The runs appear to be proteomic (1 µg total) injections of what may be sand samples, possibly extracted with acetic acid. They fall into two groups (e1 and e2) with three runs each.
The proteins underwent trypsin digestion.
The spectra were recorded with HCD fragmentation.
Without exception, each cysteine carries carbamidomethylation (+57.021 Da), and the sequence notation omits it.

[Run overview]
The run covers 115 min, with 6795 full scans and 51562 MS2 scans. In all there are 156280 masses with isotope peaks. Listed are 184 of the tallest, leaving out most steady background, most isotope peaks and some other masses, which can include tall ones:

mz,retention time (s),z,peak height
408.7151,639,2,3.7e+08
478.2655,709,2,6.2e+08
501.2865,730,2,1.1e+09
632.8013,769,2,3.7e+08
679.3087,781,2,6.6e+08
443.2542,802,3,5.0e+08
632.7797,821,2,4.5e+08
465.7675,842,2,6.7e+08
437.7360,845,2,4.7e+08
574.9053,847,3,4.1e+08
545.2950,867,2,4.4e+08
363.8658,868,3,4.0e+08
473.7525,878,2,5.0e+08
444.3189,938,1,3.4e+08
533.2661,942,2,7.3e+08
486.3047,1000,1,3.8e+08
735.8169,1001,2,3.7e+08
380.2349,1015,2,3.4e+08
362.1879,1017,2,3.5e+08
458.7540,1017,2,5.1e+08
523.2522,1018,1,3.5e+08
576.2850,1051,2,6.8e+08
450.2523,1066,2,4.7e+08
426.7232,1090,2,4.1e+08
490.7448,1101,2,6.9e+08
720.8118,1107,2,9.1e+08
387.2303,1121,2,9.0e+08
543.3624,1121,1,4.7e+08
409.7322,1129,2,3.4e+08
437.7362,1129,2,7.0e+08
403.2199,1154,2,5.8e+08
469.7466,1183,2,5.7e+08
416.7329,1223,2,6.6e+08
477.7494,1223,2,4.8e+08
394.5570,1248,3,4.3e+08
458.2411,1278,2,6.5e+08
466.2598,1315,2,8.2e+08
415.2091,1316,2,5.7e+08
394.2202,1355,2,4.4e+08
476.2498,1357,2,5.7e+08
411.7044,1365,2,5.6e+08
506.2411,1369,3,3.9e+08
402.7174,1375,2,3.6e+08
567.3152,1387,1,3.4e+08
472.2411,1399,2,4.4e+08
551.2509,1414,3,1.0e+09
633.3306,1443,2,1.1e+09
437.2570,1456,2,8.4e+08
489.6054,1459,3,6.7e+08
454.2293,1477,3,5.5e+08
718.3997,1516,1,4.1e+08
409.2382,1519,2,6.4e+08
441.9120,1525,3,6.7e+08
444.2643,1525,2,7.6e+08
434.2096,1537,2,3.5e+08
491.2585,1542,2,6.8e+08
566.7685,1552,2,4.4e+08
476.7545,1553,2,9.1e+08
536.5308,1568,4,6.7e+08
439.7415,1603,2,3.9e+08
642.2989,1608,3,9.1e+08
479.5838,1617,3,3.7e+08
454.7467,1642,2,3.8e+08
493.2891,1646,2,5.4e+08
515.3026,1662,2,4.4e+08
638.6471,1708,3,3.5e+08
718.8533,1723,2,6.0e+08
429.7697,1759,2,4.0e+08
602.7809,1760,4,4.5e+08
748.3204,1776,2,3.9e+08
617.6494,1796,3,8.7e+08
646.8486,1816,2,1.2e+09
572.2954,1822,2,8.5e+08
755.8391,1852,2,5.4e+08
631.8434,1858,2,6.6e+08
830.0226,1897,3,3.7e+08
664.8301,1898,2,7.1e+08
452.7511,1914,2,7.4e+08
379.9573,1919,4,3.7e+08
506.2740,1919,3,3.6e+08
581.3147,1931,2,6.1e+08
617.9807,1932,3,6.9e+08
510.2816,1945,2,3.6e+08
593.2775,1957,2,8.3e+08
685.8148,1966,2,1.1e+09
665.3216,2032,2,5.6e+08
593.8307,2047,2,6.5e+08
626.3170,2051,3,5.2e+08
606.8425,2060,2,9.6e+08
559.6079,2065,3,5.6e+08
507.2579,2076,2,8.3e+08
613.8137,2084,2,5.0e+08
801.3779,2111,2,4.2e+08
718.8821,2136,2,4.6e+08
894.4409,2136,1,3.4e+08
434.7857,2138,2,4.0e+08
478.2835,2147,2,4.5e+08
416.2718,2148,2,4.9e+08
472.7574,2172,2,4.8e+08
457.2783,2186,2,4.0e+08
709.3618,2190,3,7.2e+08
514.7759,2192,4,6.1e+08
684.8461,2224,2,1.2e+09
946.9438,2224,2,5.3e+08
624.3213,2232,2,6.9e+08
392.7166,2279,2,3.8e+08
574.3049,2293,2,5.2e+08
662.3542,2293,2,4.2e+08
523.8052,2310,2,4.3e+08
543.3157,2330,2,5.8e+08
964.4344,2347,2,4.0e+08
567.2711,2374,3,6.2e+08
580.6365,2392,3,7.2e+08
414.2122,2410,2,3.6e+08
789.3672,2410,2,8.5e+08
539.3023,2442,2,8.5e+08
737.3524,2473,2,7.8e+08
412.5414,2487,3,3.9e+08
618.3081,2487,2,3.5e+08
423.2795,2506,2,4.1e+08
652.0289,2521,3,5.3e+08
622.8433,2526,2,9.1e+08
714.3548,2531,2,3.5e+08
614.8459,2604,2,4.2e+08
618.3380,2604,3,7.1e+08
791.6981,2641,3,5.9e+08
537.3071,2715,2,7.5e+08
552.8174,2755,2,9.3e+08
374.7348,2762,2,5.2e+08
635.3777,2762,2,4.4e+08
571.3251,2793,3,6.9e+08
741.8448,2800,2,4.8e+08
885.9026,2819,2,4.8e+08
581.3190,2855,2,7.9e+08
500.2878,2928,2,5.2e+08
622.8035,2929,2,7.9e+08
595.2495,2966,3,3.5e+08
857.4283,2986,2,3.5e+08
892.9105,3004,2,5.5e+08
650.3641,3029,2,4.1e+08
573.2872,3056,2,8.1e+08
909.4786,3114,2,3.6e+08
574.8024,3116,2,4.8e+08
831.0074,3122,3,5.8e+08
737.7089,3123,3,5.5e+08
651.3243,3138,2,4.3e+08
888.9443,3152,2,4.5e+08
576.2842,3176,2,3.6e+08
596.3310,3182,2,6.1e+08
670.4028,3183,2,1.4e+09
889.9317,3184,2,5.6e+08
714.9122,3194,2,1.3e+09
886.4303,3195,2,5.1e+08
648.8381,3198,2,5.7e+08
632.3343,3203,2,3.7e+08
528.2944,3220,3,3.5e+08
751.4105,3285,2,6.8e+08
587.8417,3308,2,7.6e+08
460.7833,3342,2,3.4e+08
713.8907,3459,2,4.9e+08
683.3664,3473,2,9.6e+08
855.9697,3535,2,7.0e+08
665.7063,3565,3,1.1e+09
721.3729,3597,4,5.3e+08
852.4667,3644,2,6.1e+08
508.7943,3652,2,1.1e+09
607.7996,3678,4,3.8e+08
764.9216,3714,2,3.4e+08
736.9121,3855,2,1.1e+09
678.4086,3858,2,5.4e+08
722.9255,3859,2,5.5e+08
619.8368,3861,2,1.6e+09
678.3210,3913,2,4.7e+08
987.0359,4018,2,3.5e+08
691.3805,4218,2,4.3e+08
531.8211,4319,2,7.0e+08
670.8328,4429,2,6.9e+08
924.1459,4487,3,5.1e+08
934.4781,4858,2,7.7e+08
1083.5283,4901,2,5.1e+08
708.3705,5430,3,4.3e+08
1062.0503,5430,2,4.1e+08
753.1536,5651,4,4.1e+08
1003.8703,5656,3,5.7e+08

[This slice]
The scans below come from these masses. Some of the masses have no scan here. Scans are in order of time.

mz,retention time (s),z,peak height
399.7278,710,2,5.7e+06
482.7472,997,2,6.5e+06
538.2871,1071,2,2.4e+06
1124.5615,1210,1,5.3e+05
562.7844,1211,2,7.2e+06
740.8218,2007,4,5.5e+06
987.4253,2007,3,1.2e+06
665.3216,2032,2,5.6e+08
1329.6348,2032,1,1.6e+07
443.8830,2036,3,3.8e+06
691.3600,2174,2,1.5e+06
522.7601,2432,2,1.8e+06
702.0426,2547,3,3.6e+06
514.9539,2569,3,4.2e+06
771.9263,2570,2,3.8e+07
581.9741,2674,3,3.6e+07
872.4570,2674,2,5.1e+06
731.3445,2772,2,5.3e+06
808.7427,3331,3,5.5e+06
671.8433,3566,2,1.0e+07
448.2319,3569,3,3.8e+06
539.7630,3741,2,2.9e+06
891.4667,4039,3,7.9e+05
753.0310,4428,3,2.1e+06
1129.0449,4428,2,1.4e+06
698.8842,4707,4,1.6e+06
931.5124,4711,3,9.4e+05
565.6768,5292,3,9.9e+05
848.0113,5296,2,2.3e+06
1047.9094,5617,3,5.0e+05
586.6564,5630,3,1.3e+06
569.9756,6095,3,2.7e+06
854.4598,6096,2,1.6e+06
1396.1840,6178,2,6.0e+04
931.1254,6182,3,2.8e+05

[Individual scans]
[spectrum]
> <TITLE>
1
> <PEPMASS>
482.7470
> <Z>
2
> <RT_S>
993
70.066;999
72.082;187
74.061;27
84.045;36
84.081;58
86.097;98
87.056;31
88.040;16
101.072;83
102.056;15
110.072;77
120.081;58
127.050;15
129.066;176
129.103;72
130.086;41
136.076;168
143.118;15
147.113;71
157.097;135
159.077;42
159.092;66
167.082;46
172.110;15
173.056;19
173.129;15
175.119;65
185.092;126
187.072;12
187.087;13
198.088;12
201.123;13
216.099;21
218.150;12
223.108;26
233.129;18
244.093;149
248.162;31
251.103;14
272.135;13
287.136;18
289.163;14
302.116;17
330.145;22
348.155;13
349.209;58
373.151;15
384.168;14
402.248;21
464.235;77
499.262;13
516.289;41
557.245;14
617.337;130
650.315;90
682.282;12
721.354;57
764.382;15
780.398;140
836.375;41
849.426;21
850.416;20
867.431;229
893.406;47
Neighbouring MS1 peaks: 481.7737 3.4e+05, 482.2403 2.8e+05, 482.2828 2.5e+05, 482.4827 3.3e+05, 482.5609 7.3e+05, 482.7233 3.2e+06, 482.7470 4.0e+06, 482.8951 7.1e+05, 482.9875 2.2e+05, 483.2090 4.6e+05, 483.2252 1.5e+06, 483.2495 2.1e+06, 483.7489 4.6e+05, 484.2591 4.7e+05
Sequence: PSYTNLNR
Assignment confidence: high, 99%
Assigned peaks: imm(P) 70.066, imm(T) 74.061, imm(L/I) 86.097, imm(N) 87.056, imm(Y) 136.076, a2 157.097, b2-H2O 167.082, y1 175.119, b2 185.092, internal TN-H2O 198.088, internal TN 216.099, internal SY-CO 223.108, internal SY 251.103, y2-NH3 272.135, y2 289.163, b3-H2O 330.145, b3 348.155, y3 402.248, y4-NH3 499.262, y4 516.289, y5 617.337, y6 780.398, y7-H2O 849.426, y7 867.431

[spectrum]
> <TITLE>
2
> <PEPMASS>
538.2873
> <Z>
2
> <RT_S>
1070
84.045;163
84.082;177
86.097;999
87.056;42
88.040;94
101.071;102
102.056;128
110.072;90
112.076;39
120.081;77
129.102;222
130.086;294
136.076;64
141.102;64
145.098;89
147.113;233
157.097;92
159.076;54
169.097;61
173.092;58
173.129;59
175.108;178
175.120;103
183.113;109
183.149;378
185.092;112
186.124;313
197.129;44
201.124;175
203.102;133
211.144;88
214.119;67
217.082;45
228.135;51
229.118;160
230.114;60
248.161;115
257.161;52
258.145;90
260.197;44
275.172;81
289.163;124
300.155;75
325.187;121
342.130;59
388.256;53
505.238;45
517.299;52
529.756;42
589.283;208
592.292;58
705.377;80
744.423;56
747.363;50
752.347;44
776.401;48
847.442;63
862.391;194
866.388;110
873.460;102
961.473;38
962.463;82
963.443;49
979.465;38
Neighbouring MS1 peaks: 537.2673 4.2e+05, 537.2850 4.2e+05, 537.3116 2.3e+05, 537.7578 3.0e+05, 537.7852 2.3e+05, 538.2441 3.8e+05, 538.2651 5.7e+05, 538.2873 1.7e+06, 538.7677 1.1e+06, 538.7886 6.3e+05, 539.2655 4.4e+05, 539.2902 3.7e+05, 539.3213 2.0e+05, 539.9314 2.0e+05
Sequence: LDAAIENTTK
Assignment confidence: fairly high, 95%
Assigned peaks: imm(E-H2O) 84.045, imm(K-NH3) 84.082, imm(L/I) 86.097, imm(N) 87.056, imm(D) 88.040, imm(E) 102.056, y1-H2O 129.102, y1-NH3 130.086, y1 147.113, a2 201.124, b2 229.118, y2 248.161, b3 300.155, y5 592.292, y6 705.377, y8 847.442
Likely also present: TTENLEIQK (2+, m/z 538.29): b2 203.102, y2 275.172, y3 388.256, y4 517.299, y6 744.423, y7 873.460

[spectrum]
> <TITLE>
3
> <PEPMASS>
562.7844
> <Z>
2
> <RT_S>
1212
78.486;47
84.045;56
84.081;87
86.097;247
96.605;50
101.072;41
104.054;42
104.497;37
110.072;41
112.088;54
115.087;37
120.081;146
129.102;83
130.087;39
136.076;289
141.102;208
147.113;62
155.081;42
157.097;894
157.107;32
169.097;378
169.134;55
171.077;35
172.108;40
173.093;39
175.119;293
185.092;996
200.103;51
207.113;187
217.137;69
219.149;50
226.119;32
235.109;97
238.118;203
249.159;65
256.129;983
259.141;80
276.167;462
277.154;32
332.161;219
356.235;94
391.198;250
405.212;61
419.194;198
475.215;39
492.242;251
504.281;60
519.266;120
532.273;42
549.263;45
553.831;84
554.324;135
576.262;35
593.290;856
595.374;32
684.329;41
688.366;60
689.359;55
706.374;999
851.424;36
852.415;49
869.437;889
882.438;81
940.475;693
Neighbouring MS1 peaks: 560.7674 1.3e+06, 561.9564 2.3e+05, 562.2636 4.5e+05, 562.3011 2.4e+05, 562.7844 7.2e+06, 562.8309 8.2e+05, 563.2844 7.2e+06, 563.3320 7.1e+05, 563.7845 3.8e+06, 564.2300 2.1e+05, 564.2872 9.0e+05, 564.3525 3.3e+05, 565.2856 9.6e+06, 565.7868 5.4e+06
Sequence: SPAYLTSETR
Assignment confidence: high, 99%
Assigned peaks: imm(E-H2O) 84.045, imm(L/I) 86.097, imm(R-NH3) 112.088, imm(Y) 136.076, internal PA-CO 141.102, a2 157.097, y1-H2O 157.107, internal PA 169.097, y1 175.119, b2 185.092, internal AY-CO 207.113, internal AY 235.109, b3-H2O 238.118, internal YL-CO 249.159, b3 256.129, y2-NH3 259.141, y2 276.167, internal YL 277.154, internal PAY 332.161, a4 391.198, y3 405.212, b4 419.194, y4-NH3 475.215, y4 492.242, a5 504.281, y9++ 519.266, b5 532.273, y5-NH3 576.262, y5 593.290, y6-H2O 688.366, y6 706.374, y7-H2O 851.424, y7-NH3 852.415, y7 869.437, y8 940.475

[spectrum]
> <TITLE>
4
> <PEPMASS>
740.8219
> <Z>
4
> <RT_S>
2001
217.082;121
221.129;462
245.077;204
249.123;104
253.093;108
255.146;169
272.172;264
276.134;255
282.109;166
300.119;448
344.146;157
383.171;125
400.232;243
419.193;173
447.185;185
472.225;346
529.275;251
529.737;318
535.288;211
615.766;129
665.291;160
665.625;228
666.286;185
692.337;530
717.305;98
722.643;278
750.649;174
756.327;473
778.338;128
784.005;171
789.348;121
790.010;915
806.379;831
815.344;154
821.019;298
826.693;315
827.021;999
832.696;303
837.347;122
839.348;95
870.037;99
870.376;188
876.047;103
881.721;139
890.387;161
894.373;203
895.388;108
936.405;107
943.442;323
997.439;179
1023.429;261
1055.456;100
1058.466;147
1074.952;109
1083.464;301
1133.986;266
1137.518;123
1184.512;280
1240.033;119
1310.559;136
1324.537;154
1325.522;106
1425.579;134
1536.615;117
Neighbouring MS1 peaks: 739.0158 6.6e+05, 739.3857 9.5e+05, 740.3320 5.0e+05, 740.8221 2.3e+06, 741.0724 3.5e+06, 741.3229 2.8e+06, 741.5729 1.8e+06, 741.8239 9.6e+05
Sequence: ESTFQTTGDVDRYETGDDHNYEQPR
Assignment confidence: high, 99%
Assigned peaks: b2 217.082, internal TF-CO 221.129, internal TF 249.123, internal DH 253.093, y2-NH3 255.146, y2 272.172, internal FQ 276.134, b3-H2O 300.119, y3 400.232, b4-H2O 447.185, y7++ 472.225, y4 529.275, y8++ 529.737, y10++ 615.766, y16+++ 665.291, y16+++ isotope 665.625, y11++ 666.286, y5 692.337, y18+++ 722.643, y19+++ 756.327, b7-NH3 778.338, y6-NH3 789.348, y20+++ 790.010, y6 806.379, y21+++ 832.696, y22+++ 881.721, y14++ 890.387, y7 943.442, y16++ 997.439, y8 1058.466, y18-NH3++ 1074.952, y18++ 1083.464, y19++ 1133.986, y20++ 1184.512, y21-NH3++ 1240.033

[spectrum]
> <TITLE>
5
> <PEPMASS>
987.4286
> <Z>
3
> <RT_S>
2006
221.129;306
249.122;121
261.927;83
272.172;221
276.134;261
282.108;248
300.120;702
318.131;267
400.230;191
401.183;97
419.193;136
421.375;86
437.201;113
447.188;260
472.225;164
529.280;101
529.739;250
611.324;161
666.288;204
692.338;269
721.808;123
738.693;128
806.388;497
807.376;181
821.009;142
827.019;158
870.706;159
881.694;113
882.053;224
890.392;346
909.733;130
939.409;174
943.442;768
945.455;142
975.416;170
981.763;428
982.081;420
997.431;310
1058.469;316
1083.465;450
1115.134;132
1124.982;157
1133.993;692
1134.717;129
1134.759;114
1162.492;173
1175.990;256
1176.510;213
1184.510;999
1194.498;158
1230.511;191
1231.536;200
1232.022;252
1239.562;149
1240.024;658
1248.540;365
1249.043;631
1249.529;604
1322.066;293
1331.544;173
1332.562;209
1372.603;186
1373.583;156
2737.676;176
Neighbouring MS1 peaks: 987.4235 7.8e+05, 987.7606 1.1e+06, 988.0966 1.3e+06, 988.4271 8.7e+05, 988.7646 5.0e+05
Same neutral mass as scan 4, at another charge and at about the same time. Shared peaks include that scan's y8, y8++, y11++, y14++, y16++, y18++, y19++ and y20++.
Sequence: ESTFQTTGDVDRYETGDDHNYEQPR
Assignment confidence: high, 99%
Assigned peaks: y2 272.172, internal FQ 276.134, b3-H2O 300.120, b3 318.131, y3 400.230, b4-H2O 447.188, y7++ 472.225, y4 529.280, y8++ 529.739, y11++ 666.288, y5 692.338, y12-H2O++ 721.808, y6 806.388, y14++ 890.392, y7 943.442, precursor-NH3+++ 981.763, y16++ 997.431, y8 1058.469, y18++ 1083.465, y19-H2O++ 1124.982, y19++ 1133.993, y20-NH3++ 1175.990, y20++ 1184.510, y10 1230.511, y21-NH3++ 1240.024, y21++ 1248.540, y21++ isotope 1249.043, y22++ 1322.066, y23++ 1372.603

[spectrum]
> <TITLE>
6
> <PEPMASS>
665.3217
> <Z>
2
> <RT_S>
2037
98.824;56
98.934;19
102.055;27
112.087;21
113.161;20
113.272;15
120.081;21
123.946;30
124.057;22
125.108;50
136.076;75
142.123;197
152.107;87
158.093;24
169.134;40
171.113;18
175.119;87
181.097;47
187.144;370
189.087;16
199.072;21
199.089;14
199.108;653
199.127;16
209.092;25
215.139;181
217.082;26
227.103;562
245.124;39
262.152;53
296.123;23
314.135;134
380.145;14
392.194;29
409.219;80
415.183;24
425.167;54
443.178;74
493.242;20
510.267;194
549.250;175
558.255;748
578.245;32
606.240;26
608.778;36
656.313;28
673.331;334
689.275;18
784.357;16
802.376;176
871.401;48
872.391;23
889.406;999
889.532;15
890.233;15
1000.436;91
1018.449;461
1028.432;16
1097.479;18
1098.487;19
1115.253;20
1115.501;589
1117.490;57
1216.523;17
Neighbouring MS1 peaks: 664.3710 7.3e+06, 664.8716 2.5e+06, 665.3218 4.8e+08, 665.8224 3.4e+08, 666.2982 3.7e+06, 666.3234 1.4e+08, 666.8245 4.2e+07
Sequence: LTPESEYTFSR
Assignment confidence: high, 99%
Assigned peaks: imm(E) 102.055, imm(R-NH3) 112.087, imm(F) 120.081, imm(Y) 136.076, y1-NH3 158.093, internal TP-CO 171.113, y1 175.119, internal TP-H2O 181.097, a2 187.144, internal ES-CO 189.087, internal ES-H2O 199.072, internal TP 199.108, internal PE-H2O 209.092, b2 215.139, internal ES 217.082, internal PE 227.103, y2-NH3 245.124, y2 262.152, internal PES-H2O 296.123, internal PES 314.135, internal SEY 380.145, y3-NH3 392.194, y3 409.219, internal TPES 415.183, internal PESE 443.178, y4-NH3 493.242, y4 510.267, y9-H2O++ 549.250, y9++ 558.255, internal PESEY 606.240, y10++ 608.778, precursor-H2O++ 656.313, y5 673.331, y6-H2O 784.357, y6 802.376, y7-H2O 871.401, y7 889.406, y8-H2O 1000.436, y8 1018.449, y9 1115.501

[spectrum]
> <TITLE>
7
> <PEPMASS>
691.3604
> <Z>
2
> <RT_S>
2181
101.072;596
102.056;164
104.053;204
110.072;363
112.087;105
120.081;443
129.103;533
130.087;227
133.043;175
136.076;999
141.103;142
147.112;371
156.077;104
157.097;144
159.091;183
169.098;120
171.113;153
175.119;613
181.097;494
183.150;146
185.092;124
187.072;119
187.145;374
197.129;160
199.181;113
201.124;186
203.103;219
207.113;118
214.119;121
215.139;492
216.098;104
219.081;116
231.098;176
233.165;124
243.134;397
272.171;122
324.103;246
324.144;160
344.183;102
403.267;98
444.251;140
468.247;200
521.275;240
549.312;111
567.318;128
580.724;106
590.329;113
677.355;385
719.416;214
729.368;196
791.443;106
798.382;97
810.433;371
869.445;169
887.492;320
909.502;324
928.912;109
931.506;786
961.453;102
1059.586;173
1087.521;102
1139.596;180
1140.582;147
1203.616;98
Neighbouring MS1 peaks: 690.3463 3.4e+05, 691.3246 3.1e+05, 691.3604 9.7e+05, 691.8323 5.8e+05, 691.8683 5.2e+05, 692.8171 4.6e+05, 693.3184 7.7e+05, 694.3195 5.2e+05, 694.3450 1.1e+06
Sequence: LETEVSGVVGYTK
Assignment confidence: fairly high, 90%
Assigned peaks: imm(E) 102.056, y1-H2O 129.103, y1-NH3 130.087, imm(Y) 136.076, y1 147.112, a2 215.139, b2 243.134, b3 344.183, y4 468.247, y5-H2O 549.312, y5 567.318, y8 810.433, y9 909.502, y11 1139.596

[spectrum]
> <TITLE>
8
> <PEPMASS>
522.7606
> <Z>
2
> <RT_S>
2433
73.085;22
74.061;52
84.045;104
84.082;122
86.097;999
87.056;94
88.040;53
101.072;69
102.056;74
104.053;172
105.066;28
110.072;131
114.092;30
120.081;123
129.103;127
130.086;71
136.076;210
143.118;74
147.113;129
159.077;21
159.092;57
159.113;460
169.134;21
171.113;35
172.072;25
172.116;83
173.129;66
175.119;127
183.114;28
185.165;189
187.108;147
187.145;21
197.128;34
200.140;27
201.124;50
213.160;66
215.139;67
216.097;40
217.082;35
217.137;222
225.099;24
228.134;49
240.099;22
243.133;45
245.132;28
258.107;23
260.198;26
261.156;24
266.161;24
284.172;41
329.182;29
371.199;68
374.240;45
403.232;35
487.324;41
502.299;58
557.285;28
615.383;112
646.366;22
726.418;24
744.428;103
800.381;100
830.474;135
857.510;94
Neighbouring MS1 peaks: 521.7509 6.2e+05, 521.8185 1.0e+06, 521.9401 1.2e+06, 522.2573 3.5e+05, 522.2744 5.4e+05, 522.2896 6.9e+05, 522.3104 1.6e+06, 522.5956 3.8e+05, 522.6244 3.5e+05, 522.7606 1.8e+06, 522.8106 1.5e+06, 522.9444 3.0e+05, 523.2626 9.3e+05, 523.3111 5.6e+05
Sequence: MLGWWSHK
Assignment confidence: high, 98%
Assigned peaks: imm(K-NH3) 84.082, imm(L/I) 86.097, imm(M) 104.053, imm(H) 110.072, y1-H2O 129.103, y1-NH3 130.086, y1 147.113, imm(W) 159.092, a2 217.137, b2 245.132, y2-H2O 266.161, y2 284.172, y3 371.199, y4 557.285, y6 800.381
Likely also present: SVIEQLNLK (2+, m/z 522.31): b2 187.108, y2 260.198, y3 374.240, y4 487.324, y5 615.383, y6 744.428, y7 857.510

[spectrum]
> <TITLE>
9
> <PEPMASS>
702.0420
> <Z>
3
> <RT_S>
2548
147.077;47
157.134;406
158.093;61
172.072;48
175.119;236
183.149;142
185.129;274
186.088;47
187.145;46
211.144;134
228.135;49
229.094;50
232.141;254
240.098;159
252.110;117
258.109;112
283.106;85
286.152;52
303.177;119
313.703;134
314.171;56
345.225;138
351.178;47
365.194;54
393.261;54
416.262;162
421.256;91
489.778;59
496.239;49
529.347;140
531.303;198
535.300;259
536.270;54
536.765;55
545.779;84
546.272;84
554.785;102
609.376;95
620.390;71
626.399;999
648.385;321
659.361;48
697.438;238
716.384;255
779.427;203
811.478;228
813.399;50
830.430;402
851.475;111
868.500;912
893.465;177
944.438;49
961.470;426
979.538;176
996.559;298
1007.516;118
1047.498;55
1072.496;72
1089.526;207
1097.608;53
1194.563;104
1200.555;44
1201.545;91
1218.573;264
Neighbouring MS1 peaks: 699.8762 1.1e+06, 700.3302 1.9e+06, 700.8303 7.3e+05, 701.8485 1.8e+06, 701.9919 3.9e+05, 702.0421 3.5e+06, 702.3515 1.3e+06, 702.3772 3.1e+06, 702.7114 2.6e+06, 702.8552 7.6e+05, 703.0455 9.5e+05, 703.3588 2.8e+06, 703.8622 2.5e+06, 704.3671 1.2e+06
Sequence: ALVHNIMNNTQGNAPLLQR
Assignment confidence: high, 99%
Assigned peaks: a2 157.134, y1-NH3 158.093, internal GN 172.072, y1 175.119, internal PL-CO 183.149, b2 185.129, internal QG 186.088, internal PL 211.144, internal NI 228.135, internal NN 229.094, internal HN 252.110, y2-NH3 286.152, y2 303.177, y5++ 313.703, internal VHN 351.178, internal HNI 365.194, a4 393.261, y3 416.262, b4 421.256, y4 529.347, b5 535.300, b10-H2O++ 545.779, b10-NH3++ 546.272, b10++ 554.785, y5-NH3 609.376, a6 620.390, y5 626.399, b6 648.385, y6 697.438, b7 779.427, y7 811.478, y8-NH3 851.475, y8 868.500, b8 893.465, y9-NH3 979.538, y9 996.559, b9 1007.516, y10 1097.608

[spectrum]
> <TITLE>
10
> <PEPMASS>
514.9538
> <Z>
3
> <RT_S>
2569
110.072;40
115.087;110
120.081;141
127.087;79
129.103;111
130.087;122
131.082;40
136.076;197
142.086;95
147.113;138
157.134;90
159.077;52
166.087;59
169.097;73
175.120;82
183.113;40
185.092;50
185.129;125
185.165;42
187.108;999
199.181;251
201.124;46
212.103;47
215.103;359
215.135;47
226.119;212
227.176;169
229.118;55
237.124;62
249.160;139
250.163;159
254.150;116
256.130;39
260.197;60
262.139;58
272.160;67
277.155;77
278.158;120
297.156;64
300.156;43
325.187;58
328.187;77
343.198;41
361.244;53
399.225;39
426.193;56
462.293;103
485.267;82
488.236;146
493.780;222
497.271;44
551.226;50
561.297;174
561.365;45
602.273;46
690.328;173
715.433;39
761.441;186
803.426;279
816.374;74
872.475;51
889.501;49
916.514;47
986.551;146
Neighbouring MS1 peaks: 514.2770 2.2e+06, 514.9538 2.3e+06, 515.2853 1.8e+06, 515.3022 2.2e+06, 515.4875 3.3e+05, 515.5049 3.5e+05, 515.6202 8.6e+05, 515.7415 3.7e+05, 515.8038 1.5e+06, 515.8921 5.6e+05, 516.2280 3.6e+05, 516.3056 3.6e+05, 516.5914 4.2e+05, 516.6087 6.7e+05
Sequence: DVLASAPQAEVTTLK
Assignment confidence: high, 99%
Assigned peaks: y1-H2O 129.103, y1-NH3 130.087, y1 147.113, a2 187.108, b2 215.103, internal LAS-H2O 254.150, internal SAP 256.130, y2 260.197, internal LAS 272.160, internal APQ 297.156, internal AEV 300.156, b3 328.187, internal LASA 343.198, y3 361.244, b4 399.225, y4 462.293, y9-NH3++ 485.267, y9++ 493.780, y5 561.365, y7 761.441, y8-NH3 872.475, y8 889.501, y9 986.551

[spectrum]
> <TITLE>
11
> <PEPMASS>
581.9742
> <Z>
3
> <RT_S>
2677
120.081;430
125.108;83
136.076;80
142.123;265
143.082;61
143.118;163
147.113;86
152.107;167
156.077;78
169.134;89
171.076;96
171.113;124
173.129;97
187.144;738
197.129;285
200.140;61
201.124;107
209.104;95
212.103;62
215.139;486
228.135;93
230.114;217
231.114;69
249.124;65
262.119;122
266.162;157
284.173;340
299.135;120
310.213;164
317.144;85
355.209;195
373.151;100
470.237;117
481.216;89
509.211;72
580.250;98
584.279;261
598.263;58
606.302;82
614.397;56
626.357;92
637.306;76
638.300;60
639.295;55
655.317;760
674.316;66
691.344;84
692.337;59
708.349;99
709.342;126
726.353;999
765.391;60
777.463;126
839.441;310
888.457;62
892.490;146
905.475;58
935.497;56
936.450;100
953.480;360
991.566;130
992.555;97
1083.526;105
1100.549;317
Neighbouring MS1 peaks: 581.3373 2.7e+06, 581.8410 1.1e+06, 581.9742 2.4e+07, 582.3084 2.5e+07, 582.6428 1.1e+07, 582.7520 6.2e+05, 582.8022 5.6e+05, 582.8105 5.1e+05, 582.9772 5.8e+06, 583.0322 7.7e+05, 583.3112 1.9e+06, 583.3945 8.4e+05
Sequence: LTLSTQFNLAANDAHK
Assignment confidence: high, 99%
Assigned peaks: imm(F) 120.081, internal AA 143.082, y1 147.113, internal LS-CO 173.129, a2 187.144, b2-H2O 197.129, internal NL-CO 200.140, internal LS 201.124, internal AH 209.104, internal TQ-H2O 212.103, b2 215.139, internal NL 228.135, internal TQ 230.114, internal FN 262.119, y2-H2O 266.162, y2 284.173, internal STQ-H2O 299.135, b3-H2O 310.213, internal STQ 317.144, y3 355.209, y4 470.237, y5 584.279, b6-H2O 626.357, y6-H2O 637.306, y6 655.317, y7-H2O 708.349, y7 726.353, y14++ 765.391, y8 839.441, b8 905.475, y9-NH3 936.450, y9 953.480, y10-NH3 1083.526, y10 1100.549

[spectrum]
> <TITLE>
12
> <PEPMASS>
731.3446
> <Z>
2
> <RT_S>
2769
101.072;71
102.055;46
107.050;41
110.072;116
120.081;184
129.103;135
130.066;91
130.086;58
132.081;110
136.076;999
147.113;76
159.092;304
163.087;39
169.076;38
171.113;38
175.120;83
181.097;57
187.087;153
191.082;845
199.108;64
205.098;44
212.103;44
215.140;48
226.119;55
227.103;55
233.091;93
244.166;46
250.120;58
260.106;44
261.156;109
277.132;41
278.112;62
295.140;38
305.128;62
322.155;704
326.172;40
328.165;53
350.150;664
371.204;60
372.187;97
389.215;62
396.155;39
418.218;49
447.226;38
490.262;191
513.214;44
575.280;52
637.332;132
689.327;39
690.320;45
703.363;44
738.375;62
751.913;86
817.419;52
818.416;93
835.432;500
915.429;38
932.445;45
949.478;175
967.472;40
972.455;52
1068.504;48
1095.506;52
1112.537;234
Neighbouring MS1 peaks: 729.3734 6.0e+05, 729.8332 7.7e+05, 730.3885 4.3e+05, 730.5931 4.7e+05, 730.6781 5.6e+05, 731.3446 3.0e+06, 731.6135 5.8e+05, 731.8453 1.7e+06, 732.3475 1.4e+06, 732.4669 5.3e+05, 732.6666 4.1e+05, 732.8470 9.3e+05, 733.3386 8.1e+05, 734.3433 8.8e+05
Sequence: YWYNPTFTQNK
Assignment confidence: high, 99%
Assigned peaks: imm(Q) 101.072, imm(F) 120.081, y1-H2O 129.103, y1-NH3 130.086, imm(Y) 136.076, y1 147.113, imm(W) 159.092, internal PT-CO 171.113, internal PT-H2O 181.097, internal PT 199.108, internal NP 212.103, internal YN-CO 250.120, y2 261.156, internal YN 278.112, a2 322.155, b2 350.150, y3-H2O 371.204, y3-NH3 372.187, y3 389.215, y7++ 418.218, internal PTFT 447.226, y4 490.262, b3 513.214, internal PTFTQ 575.280, y5 637.332, internal PTFTQN 689.327, y6 738.375, y7-H2O 817.419, y7 835.432, y8-NH3 932.445, y8 949.478, y9-NH3 1095.506, y9 1112.537

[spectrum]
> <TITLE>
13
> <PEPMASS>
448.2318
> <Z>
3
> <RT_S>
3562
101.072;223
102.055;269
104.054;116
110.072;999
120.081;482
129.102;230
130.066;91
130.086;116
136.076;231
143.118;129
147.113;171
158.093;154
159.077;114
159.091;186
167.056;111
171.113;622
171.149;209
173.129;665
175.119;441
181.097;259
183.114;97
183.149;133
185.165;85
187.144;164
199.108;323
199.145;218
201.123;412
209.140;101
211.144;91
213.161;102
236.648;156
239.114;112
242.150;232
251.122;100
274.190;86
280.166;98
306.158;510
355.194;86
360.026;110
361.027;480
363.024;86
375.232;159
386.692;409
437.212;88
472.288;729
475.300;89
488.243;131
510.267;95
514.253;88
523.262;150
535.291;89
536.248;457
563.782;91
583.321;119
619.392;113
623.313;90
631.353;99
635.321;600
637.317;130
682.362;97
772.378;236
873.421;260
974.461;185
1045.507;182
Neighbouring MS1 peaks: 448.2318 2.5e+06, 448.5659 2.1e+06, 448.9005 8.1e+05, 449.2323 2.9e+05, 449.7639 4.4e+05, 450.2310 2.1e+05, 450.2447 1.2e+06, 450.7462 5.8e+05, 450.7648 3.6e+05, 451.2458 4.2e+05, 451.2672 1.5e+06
Sequence: PTVATTHVTEMR
Assignment confidence: high, 99%
Assigned peaks: imm(E) 102.055, imm(M) 104.054, imm(H) 110.072, y1-NH3 158.093, a2 171.113, internal TV-CO 173.129, y1 175.119, b2-H2O 181.097, internal TV-H2O 183.114, b2 199.108, internal TV 201.123, internal TH 239.114, b3-H2O 280.166, y2 306.158, y6++ 386.692, y7++ 437.212, b10-H2O++ 510.267, y9-H2O++ 514.253, y9++ 523.262, y4 536.248, y10-H2O++ 563.782, y11++ 623.313, y5 635.321, y6 772.378, y7 873.421, y8 974.461, y9 1045.507

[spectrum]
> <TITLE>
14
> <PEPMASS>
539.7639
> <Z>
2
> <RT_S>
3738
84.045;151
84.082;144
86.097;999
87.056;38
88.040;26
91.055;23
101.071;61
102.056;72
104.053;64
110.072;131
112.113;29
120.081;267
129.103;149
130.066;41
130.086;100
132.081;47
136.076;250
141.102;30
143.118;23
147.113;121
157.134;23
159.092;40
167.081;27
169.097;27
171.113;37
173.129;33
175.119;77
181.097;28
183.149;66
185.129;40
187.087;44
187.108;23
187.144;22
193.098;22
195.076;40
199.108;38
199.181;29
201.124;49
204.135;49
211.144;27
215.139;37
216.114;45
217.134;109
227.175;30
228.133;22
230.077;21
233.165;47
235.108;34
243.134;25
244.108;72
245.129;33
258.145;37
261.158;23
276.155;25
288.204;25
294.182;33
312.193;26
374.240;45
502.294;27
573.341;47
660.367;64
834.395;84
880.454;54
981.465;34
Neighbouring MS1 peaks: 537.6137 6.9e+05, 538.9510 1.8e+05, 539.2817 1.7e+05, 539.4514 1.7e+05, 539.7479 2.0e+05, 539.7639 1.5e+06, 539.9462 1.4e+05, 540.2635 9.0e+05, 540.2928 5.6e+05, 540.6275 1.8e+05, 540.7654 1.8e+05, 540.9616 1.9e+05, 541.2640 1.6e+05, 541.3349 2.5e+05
Sequence: not identified

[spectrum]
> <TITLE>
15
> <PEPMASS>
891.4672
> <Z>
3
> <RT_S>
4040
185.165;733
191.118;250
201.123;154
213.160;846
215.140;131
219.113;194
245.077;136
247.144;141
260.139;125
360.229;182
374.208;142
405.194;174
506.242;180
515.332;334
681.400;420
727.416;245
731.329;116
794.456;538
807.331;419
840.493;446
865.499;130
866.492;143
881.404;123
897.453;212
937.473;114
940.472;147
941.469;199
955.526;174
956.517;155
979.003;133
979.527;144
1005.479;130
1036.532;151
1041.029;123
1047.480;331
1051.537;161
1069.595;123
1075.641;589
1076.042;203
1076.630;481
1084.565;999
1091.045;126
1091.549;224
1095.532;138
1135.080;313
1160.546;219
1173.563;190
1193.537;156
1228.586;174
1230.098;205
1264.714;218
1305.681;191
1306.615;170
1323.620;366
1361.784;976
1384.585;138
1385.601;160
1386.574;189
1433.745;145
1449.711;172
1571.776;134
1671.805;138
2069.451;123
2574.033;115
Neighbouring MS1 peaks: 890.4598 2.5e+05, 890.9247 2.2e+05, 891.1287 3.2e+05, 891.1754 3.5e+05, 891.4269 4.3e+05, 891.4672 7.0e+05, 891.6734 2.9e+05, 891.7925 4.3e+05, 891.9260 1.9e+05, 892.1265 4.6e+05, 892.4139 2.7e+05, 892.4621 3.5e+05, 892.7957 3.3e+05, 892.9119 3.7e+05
Sequence: IVIDETETVTHQDDPIAPVFYLR via the M+1 peak
Assignment confidence: fairly high, 90%
Assigned peaks: a2 185.165, b2 213.160, y6 794.456, y7 865.499, y18++ 1051.537, y9 1075.641, y20++ 1173.563, y21++ 1230.098, y11 1305.681, y12 1433.745

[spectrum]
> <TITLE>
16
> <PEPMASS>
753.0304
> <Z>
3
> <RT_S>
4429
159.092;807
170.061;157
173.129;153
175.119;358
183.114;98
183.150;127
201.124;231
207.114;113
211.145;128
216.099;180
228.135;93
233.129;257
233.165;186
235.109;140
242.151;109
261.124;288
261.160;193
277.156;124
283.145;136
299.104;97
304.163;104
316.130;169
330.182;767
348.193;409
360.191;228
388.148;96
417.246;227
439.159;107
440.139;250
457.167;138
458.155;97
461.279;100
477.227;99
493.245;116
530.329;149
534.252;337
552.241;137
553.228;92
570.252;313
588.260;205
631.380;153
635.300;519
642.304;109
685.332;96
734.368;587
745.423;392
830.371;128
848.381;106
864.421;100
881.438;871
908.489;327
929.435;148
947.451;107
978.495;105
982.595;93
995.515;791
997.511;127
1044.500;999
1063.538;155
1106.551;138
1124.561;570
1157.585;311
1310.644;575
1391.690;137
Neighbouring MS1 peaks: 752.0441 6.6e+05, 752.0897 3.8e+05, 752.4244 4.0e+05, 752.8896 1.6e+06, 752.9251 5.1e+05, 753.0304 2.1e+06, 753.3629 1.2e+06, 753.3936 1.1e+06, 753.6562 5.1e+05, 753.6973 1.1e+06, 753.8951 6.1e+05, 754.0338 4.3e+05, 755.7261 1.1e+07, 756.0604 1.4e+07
Sequence: QSDGSIPYVWESYNTILER
Assignment confidence: high, 99%
Assigned peaks: imm(W) 159.092, y1 175.119, internal IP-CO 183.150, internal IP 211.145, b2 216.099, internal PY-CO 233.129, internal PY 261.124, y2 304.163, internal WE 316.130, internal PYV 360.191, b4 388.148, y3 417.246, b5-H2O 457.167, b5-NH3 458.155, y4 530.329, b6-H2O 570.252, b6 588.260, y5 631.380, y6 745.423, b8-H2O 830.371, b8 848.381, y7 908.489, b9-H2O 929.435, b9 947.451, y8-NH3 978.495, y8 995.515, y9-H2O 1106.551, y9 1124.561, y10 1310.644, y11-H2O 1391.690
Likely also present: LSFLYFVTGNTDK (2+, m/z 752.89): b2 201.124, b3 348.193, b4 461.279, y5 534.252, y6 635.300, y7 734.368, y8 881.438, y9 1044.500, y10 1157.585

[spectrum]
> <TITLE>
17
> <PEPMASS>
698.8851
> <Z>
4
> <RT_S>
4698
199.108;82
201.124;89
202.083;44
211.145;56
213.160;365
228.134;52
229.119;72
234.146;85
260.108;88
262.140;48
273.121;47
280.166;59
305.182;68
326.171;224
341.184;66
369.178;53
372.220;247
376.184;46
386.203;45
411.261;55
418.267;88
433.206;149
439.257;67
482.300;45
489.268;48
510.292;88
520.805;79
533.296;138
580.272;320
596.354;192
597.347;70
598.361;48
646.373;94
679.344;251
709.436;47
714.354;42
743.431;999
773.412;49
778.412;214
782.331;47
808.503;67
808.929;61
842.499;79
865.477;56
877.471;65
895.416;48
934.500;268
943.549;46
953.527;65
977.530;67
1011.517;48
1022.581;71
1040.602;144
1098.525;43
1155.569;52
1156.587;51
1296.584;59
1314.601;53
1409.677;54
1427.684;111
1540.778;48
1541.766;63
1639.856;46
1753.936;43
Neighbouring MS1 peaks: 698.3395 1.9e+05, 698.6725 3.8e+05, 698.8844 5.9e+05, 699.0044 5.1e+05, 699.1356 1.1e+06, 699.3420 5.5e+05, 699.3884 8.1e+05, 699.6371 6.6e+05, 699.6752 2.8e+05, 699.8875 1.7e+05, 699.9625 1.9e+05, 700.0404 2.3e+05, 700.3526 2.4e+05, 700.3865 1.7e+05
Sequence: IVISNAFIDLHEASELPTVPIDLASK
Assignment confidence: fairly high, 90%
Assigned peaks: internal PT 199.108, y4-NH3++ 201.124, internal SN 202.083, internal LP 211.145, b2 213.160, internal ID 229.119, y2 234.146, internal SNA 273.121, y3 305.182, internal PID 326.171, y7++ 372.220, internal ISNA 386.203, internal LPTV 411.261, y4 418.267, internal PIDL 439.257, b5-NH3 510.292, y10++ 520.805, y5 533.296, b6 598.361, y6 646.373, y7 743.431, y8 842.499, y9 943.549, y10-H2O 1022.581, y10 1040.602, b15 1639.856
Likely also present: GMAMNLDVDNVGVVVFGNDK (3+, m/z 698.67): b3 260.108, y2 262.140, y3 376.184, y4 433.206, y5 580.272, y6 679.344, y7 778.412, y9 934.500

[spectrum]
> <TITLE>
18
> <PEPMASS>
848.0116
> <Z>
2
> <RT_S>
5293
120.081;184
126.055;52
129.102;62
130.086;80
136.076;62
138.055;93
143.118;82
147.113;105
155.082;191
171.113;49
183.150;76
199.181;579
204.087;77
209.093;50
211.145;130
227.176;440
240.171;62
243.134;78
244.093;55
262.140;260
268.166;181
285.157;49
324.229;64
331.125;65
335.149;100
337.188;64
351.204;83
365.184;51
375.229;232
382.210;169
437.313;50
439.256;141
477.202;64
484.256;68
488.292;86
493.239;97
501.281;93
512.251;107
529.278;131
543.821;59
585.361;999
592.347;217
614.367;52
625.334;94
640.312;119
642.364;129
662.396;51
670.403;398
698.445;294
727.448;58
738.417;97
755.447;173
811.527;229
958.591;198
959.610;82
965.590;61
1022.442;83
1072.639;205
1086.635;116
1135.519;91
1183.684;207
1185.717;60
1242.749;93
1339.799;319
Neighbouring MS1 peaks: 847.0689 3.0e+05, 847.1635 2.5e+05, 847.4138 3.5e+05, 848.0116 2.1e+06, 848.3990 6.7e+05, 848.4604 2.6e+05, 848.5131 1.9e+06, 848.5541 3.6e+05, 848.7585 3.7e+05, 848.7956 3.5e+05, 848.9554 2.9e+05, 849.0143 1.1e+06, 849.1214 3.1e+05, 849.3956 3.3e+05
Sequence: ILEPGLNFLLPIIDK
Assignment confidence: high, 99%
Assigned peaks: imm(F) 120.081, y1-H2O 129.102, y1-NH3 130.086, internal GL-CO 143.118, y1 147.113, internal PG 155.082, internal GL 171.113, internal LP-CO 183.150, a2 199.181, internal LP 211.145, b2 227.176, internal LE 243.134, y2 262.140, internal PGL 268.166, internal GLN 285.157, internal LLP 324.229, internal PGLN 382.210, internal LLPI 437.313, internal PIID 439.256, internal PGLNF 529.278, y5 585.361, internal PGLNFL 642.364, y12++ 670.403, y6 698.445, y7 811.527, y8 958.591, y9 1072.639, y10 1185.717, y11 1242.749, y12 1339.799

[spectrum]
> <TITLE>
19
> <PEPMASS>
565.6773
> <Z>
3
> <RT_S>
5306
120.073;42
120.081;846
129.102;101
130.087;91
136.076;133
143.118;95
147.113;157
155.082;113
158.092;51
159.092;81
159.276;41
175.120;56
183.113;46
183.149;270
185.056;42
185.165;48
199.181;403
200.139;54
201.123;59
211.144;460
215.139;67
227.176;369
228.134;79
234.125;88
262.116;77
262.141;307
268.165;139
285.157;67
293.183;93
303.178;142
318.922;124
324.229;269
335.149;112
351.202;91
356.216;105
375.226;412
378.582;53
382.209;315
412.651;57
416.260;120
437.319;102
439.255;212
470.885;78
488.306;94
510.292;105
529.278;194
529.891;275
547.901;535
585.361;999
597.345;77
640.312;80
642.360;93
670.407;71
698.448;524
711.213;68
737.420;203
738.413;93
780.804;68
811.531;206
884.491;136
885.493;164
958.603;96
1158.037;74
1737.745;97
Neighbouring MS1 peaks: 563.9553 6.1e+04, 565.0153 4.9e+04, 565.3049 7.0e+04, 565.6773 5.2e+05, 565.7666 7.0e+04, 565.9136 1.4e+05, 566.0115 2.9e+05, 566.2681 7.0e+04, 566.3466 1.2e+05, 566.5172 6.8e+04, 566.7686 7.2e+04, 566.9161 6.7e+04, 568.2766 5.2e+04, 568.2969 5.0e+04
The same neutral mass as scan 18, in a different charge state and at about the same time. Shared peaks include scan 18's b2, y1, y2, y5, y6, y7, y8 and y12++.
Sequence: ILEPGLNFLLPIIDK
Assignment confidence: high, 99%
Assigned peaks: imm(F) 120.081, y1-H2O 129.102, y1-NH3 130.087, y1 147.113, internal PG 155.082, internal LP-CO 183.149, a2 199.181, internal LN-CO 200.139, internal LP 211.144, b2 227.176, internal LN 228.134, y2 262.141, internal PGL 268.165, internal GLN 285.157, y5++ 293.183, internal LLP 324.229, b3 356.216, y3 375.226, internal PGLN 382.209, internal PIID 439.255, y4 488.306, b5 510.292, internal PGLNF 529.278, y5 585.361, internal PGLNFL 642.360, y12++ 670.407, y6 698.448, b7 737.420, y7 811.531, b8 884.491, y8 958.603

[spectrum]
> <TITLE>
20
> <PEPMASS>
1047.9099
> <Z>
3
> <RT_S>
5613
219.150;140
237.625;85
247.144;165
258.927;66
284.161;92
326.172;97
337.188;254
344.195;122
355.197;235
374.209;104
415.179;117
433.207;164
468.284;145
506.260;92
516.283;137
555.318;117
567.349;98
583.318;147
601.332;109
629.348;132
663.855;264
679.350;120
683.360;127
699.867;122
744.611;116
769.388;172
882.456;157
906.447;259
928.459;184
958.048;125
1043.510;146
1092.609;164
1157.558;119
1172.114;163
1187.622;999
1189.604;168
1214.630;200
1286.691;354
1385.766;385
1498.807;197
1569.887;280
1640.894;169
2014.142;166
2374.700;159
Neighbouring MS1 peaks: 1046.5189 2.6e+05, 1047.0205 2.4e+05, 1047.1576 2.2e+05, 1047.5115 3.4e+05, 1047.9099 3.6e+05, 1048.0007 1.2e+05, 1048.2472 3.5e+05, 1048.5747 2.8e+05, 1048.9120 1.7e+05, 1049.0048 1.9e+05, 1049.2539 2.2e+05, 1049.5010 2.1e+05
Sequence: VFPVSAISPTEPIYAAIVVPAIHYTMGGLK
Assignment confidence: fairly high, 90%
Assigned peaks: a2 219.150, b2 247.144, internal PVS 284.161, b3 344.195, internal PVSA 355.197, internal PIY 374.209, internal SPTE 415.179, internal PVSAI 468.284, internal PIYAA 516.283, b6-H2O 583.318, b6 601.332, y7 769.388, y8 906.447, y11 1187.622, y23++ 1214.630, y12 1286.691, y13 1385.766, y15 1569.887, y16 1640.894, y19 2014.142

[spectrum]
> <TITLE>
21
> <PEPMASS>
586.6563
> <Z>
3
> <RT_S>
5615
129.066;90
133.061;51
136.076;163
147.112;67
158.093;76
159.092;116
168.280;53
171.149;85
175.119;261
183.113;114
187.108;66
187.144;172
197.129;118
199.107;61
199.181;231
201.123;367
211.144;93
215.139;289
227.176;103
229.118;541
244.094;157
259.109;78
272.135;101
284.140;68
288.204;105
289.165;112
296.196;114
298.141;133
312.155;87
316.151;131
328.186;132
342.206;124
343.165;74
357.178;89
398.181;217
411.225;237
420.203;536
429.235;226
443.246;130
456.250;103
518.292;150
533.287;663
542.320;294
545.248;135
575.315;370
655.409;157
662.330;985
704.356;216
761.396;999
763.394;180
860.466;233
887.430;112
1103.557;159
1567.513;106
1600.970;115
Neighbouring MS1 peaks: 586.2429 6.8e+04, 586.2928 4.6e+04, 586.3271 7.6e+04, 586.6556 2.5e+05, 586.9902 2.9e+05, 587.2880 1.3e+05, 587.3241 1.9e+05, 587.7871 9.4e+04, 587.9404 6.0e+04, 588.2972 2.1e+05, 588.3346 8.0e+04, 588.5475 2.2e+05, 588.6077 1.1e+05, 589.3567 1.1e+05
Sequence: IDVTLLDQVVEIMNR
Assignment confidence: high, 99%
Assigned peaks: y1-NH3 158.093, y1 175.119, internal TL-CO 187.144, internal TL-H2O 197.129, internal LL-CO 199.181, a2 201.123, internal TL 215.139, internal LL 227.176, b2 229.118, internal DQ 244.094, y2-NH3 272.135, y2 289.165, internal DVT-H2O 298.141, internal DVT 316.151, b3 328.186, internal LDQ 357.178, b4-H2O 411.225, y3 420.203, b4 429.235, y4 533.287, b5 542.320, b6 655.409, y5 662.330, y6 761.396, y7 860.466, y9 1103.557

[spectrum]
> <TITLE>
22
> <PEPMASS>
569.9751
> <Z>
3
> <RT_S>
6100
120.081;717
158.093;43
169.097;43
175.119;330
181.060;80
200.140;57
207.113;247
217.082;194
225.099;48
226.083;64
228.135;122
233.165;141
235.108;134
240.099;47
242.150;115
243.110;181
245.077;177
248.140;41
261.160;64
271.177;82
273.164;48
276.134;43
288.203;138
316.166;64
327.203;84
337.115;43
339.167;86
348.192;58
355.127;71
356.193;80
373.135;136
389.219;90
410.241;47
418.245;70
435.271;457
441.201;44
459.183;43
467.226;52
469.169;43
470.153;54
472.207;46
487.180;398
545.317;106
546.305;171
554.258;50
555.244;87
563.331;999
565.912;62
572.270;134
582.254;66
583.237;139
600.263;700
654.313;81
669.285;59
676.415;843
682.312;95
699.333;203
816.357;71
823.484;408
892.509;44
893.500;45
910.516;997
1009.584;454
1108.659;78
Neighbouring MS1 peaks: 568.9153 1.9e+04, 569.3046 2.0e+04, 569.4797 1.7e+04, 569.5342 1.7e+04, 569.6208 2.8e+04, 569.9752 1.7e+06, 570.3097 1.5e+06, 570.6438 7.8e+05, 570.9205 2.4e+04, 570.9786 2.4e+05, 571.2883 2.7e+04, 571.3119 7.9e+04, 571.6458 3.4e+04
Sequence: DEQNLVVSFLQFIR
Assignment confidence: high, 99%
Assigned peaks: imm(F) 120.081, y1-NH3 158.093, y1 175.119, internal NL-CO 200.140, internal SF-CO 207.113, a2 217.082, internal NL 228.135, internal FL-CO 233.165, internal SF 235.108, internal LQ 242.150, internal QN 243.110, b2 245.077, internal QF-CO 248.140, internal FL 261.160, y2-NH3 271.177, internal QF 276.134, y2 288.203, internal NLV 327.203, internal SFL 348.192, b3-H2O 355.127, internal QNL 356.193, b3 373.135, internal FLQ 389.219, y3-NH3 418.245, y3 435.271, a4 459.183, b4-H2O 469.169, b4-NH3 470.153, b4 487.180, y4-H2O 545.317, y4-NH3 546.305, y4 563.331, a5 572.270, b5-H2O 582.254, b5-NH3 583.237, b5 600.263, y5 676.415, b6-NH3 682.312, b6 699.333, y6 823.484, y7-H2O 892.509, y7 910.516, y8 1009.584, y9 1108.659

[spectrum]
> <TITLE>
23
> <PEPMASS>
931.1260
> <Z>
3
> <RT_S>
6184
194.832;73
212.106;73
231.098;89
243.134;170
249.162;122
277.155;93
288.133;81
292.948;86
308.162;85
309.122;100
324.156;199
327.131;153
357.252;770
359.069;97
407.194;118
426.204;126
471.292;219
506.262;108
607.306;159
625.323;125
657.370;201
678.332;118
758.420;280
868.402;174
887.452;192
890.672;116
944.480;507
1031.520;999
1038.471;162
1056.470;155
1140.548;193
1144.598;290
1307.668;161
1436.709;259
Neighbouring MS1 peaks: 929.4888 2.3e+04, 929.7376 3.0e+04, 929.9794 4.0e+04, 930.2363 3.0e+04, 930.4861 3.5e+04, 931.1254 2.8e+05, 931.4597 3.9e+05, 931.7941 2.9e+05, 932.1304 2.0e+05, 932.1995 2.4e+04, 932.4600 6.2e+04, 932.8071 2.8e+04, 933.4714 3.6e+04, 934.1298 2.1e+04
Sequence: ETNPPETVTSWIEYLSGETWNPLK
Assignment confidence: high, 99%
Assigned peaks: b2 231.098, internal IE 243.134, internal YL-CO 249.162, internal YL 277.155, internal TW 288.133, internal PPE 324.156, b3-H2O 327.131, y3 357.252, y4 471.292, internal PPETVT 625.323, y5 657.370, y6 758.420, b8 868.402, y7 887.452, y8 944.480, y9 1031.520, b10-H2O 1038.471, b10 1056.470, y10 1144.598, y11 1307.668, y12 1436.709

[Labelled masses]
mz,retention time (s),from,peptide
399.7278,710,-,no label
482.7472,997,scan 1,PSYTNLNR
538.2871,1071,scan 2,LDAAIENTTK
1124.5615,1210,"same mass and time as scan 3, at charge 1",SPAYLTSETR
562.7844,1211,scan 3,SPAYLTSETR
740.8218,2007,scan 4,ESTFQTTGDVDRYETGDDHNYEQPR
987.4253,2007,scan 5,ESTFQTTGDVDRYETGDDHNYEQPR
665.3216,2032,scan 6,LTPESEYTFSR
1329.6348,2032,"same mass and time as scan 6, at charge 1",LTPESEYTFSR
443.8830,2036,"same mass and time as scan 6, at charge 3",LTPESEYTFSR
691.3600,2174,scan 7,LETEVSGVVGYTK
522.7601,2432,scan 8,MLGWWSHK
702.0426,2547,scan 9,ALVHNIMNNTQGNAPLLQR
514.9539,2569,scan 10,DVLASAPQAEVTTLK
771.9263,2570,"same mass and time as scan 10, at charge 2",DVLASAPQAEVTTLK
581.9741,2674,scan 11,LTLSTQFNLAANDAHK
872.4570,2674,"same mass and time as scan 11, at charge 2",LTLSTQFNLAANDAHK
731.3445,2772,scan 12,YWYNPTFTQNK
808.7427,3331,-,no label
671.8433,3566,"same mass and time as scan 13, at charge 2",PTVATTHVTEMR
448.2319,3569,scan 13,PTVATTHVTEMR
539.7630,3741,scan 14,no label
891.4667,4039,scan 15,IVIDETETVTHQDDPIAPVFYLR via the M+1 peak
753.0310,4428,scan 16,QSDGSIPYVWESYNTILER
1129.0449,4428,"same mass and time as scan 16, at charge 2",QSDGSIPYVWESYNTILER
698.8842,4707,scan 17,IVISNAFIDLHEASELPTVPIDLASK
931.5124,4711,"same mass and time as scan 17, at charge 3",IVISNAFIDLHEASELPTVPIDLASK
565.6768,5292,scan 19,ILEPGLNFLLPIIDK
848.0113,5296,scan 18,ILEPGLNFLLPIIDK
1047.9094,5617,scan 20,VFPVSAISPTEPIYAAIVVPAIHYTMGGLK
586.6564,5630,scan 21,IDVTLLDQVVEIMNR
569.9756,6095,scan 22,DEQNLVVSFLQFIR
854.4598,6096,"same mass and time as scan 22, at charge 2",DEQNLVVSFLQFIR
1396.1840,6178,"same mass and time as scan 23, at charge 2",ETNPPETVTSWIEYLSGETWNPLK
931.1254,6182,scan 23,ETNPPETVTSWIEYLSGETWNPLK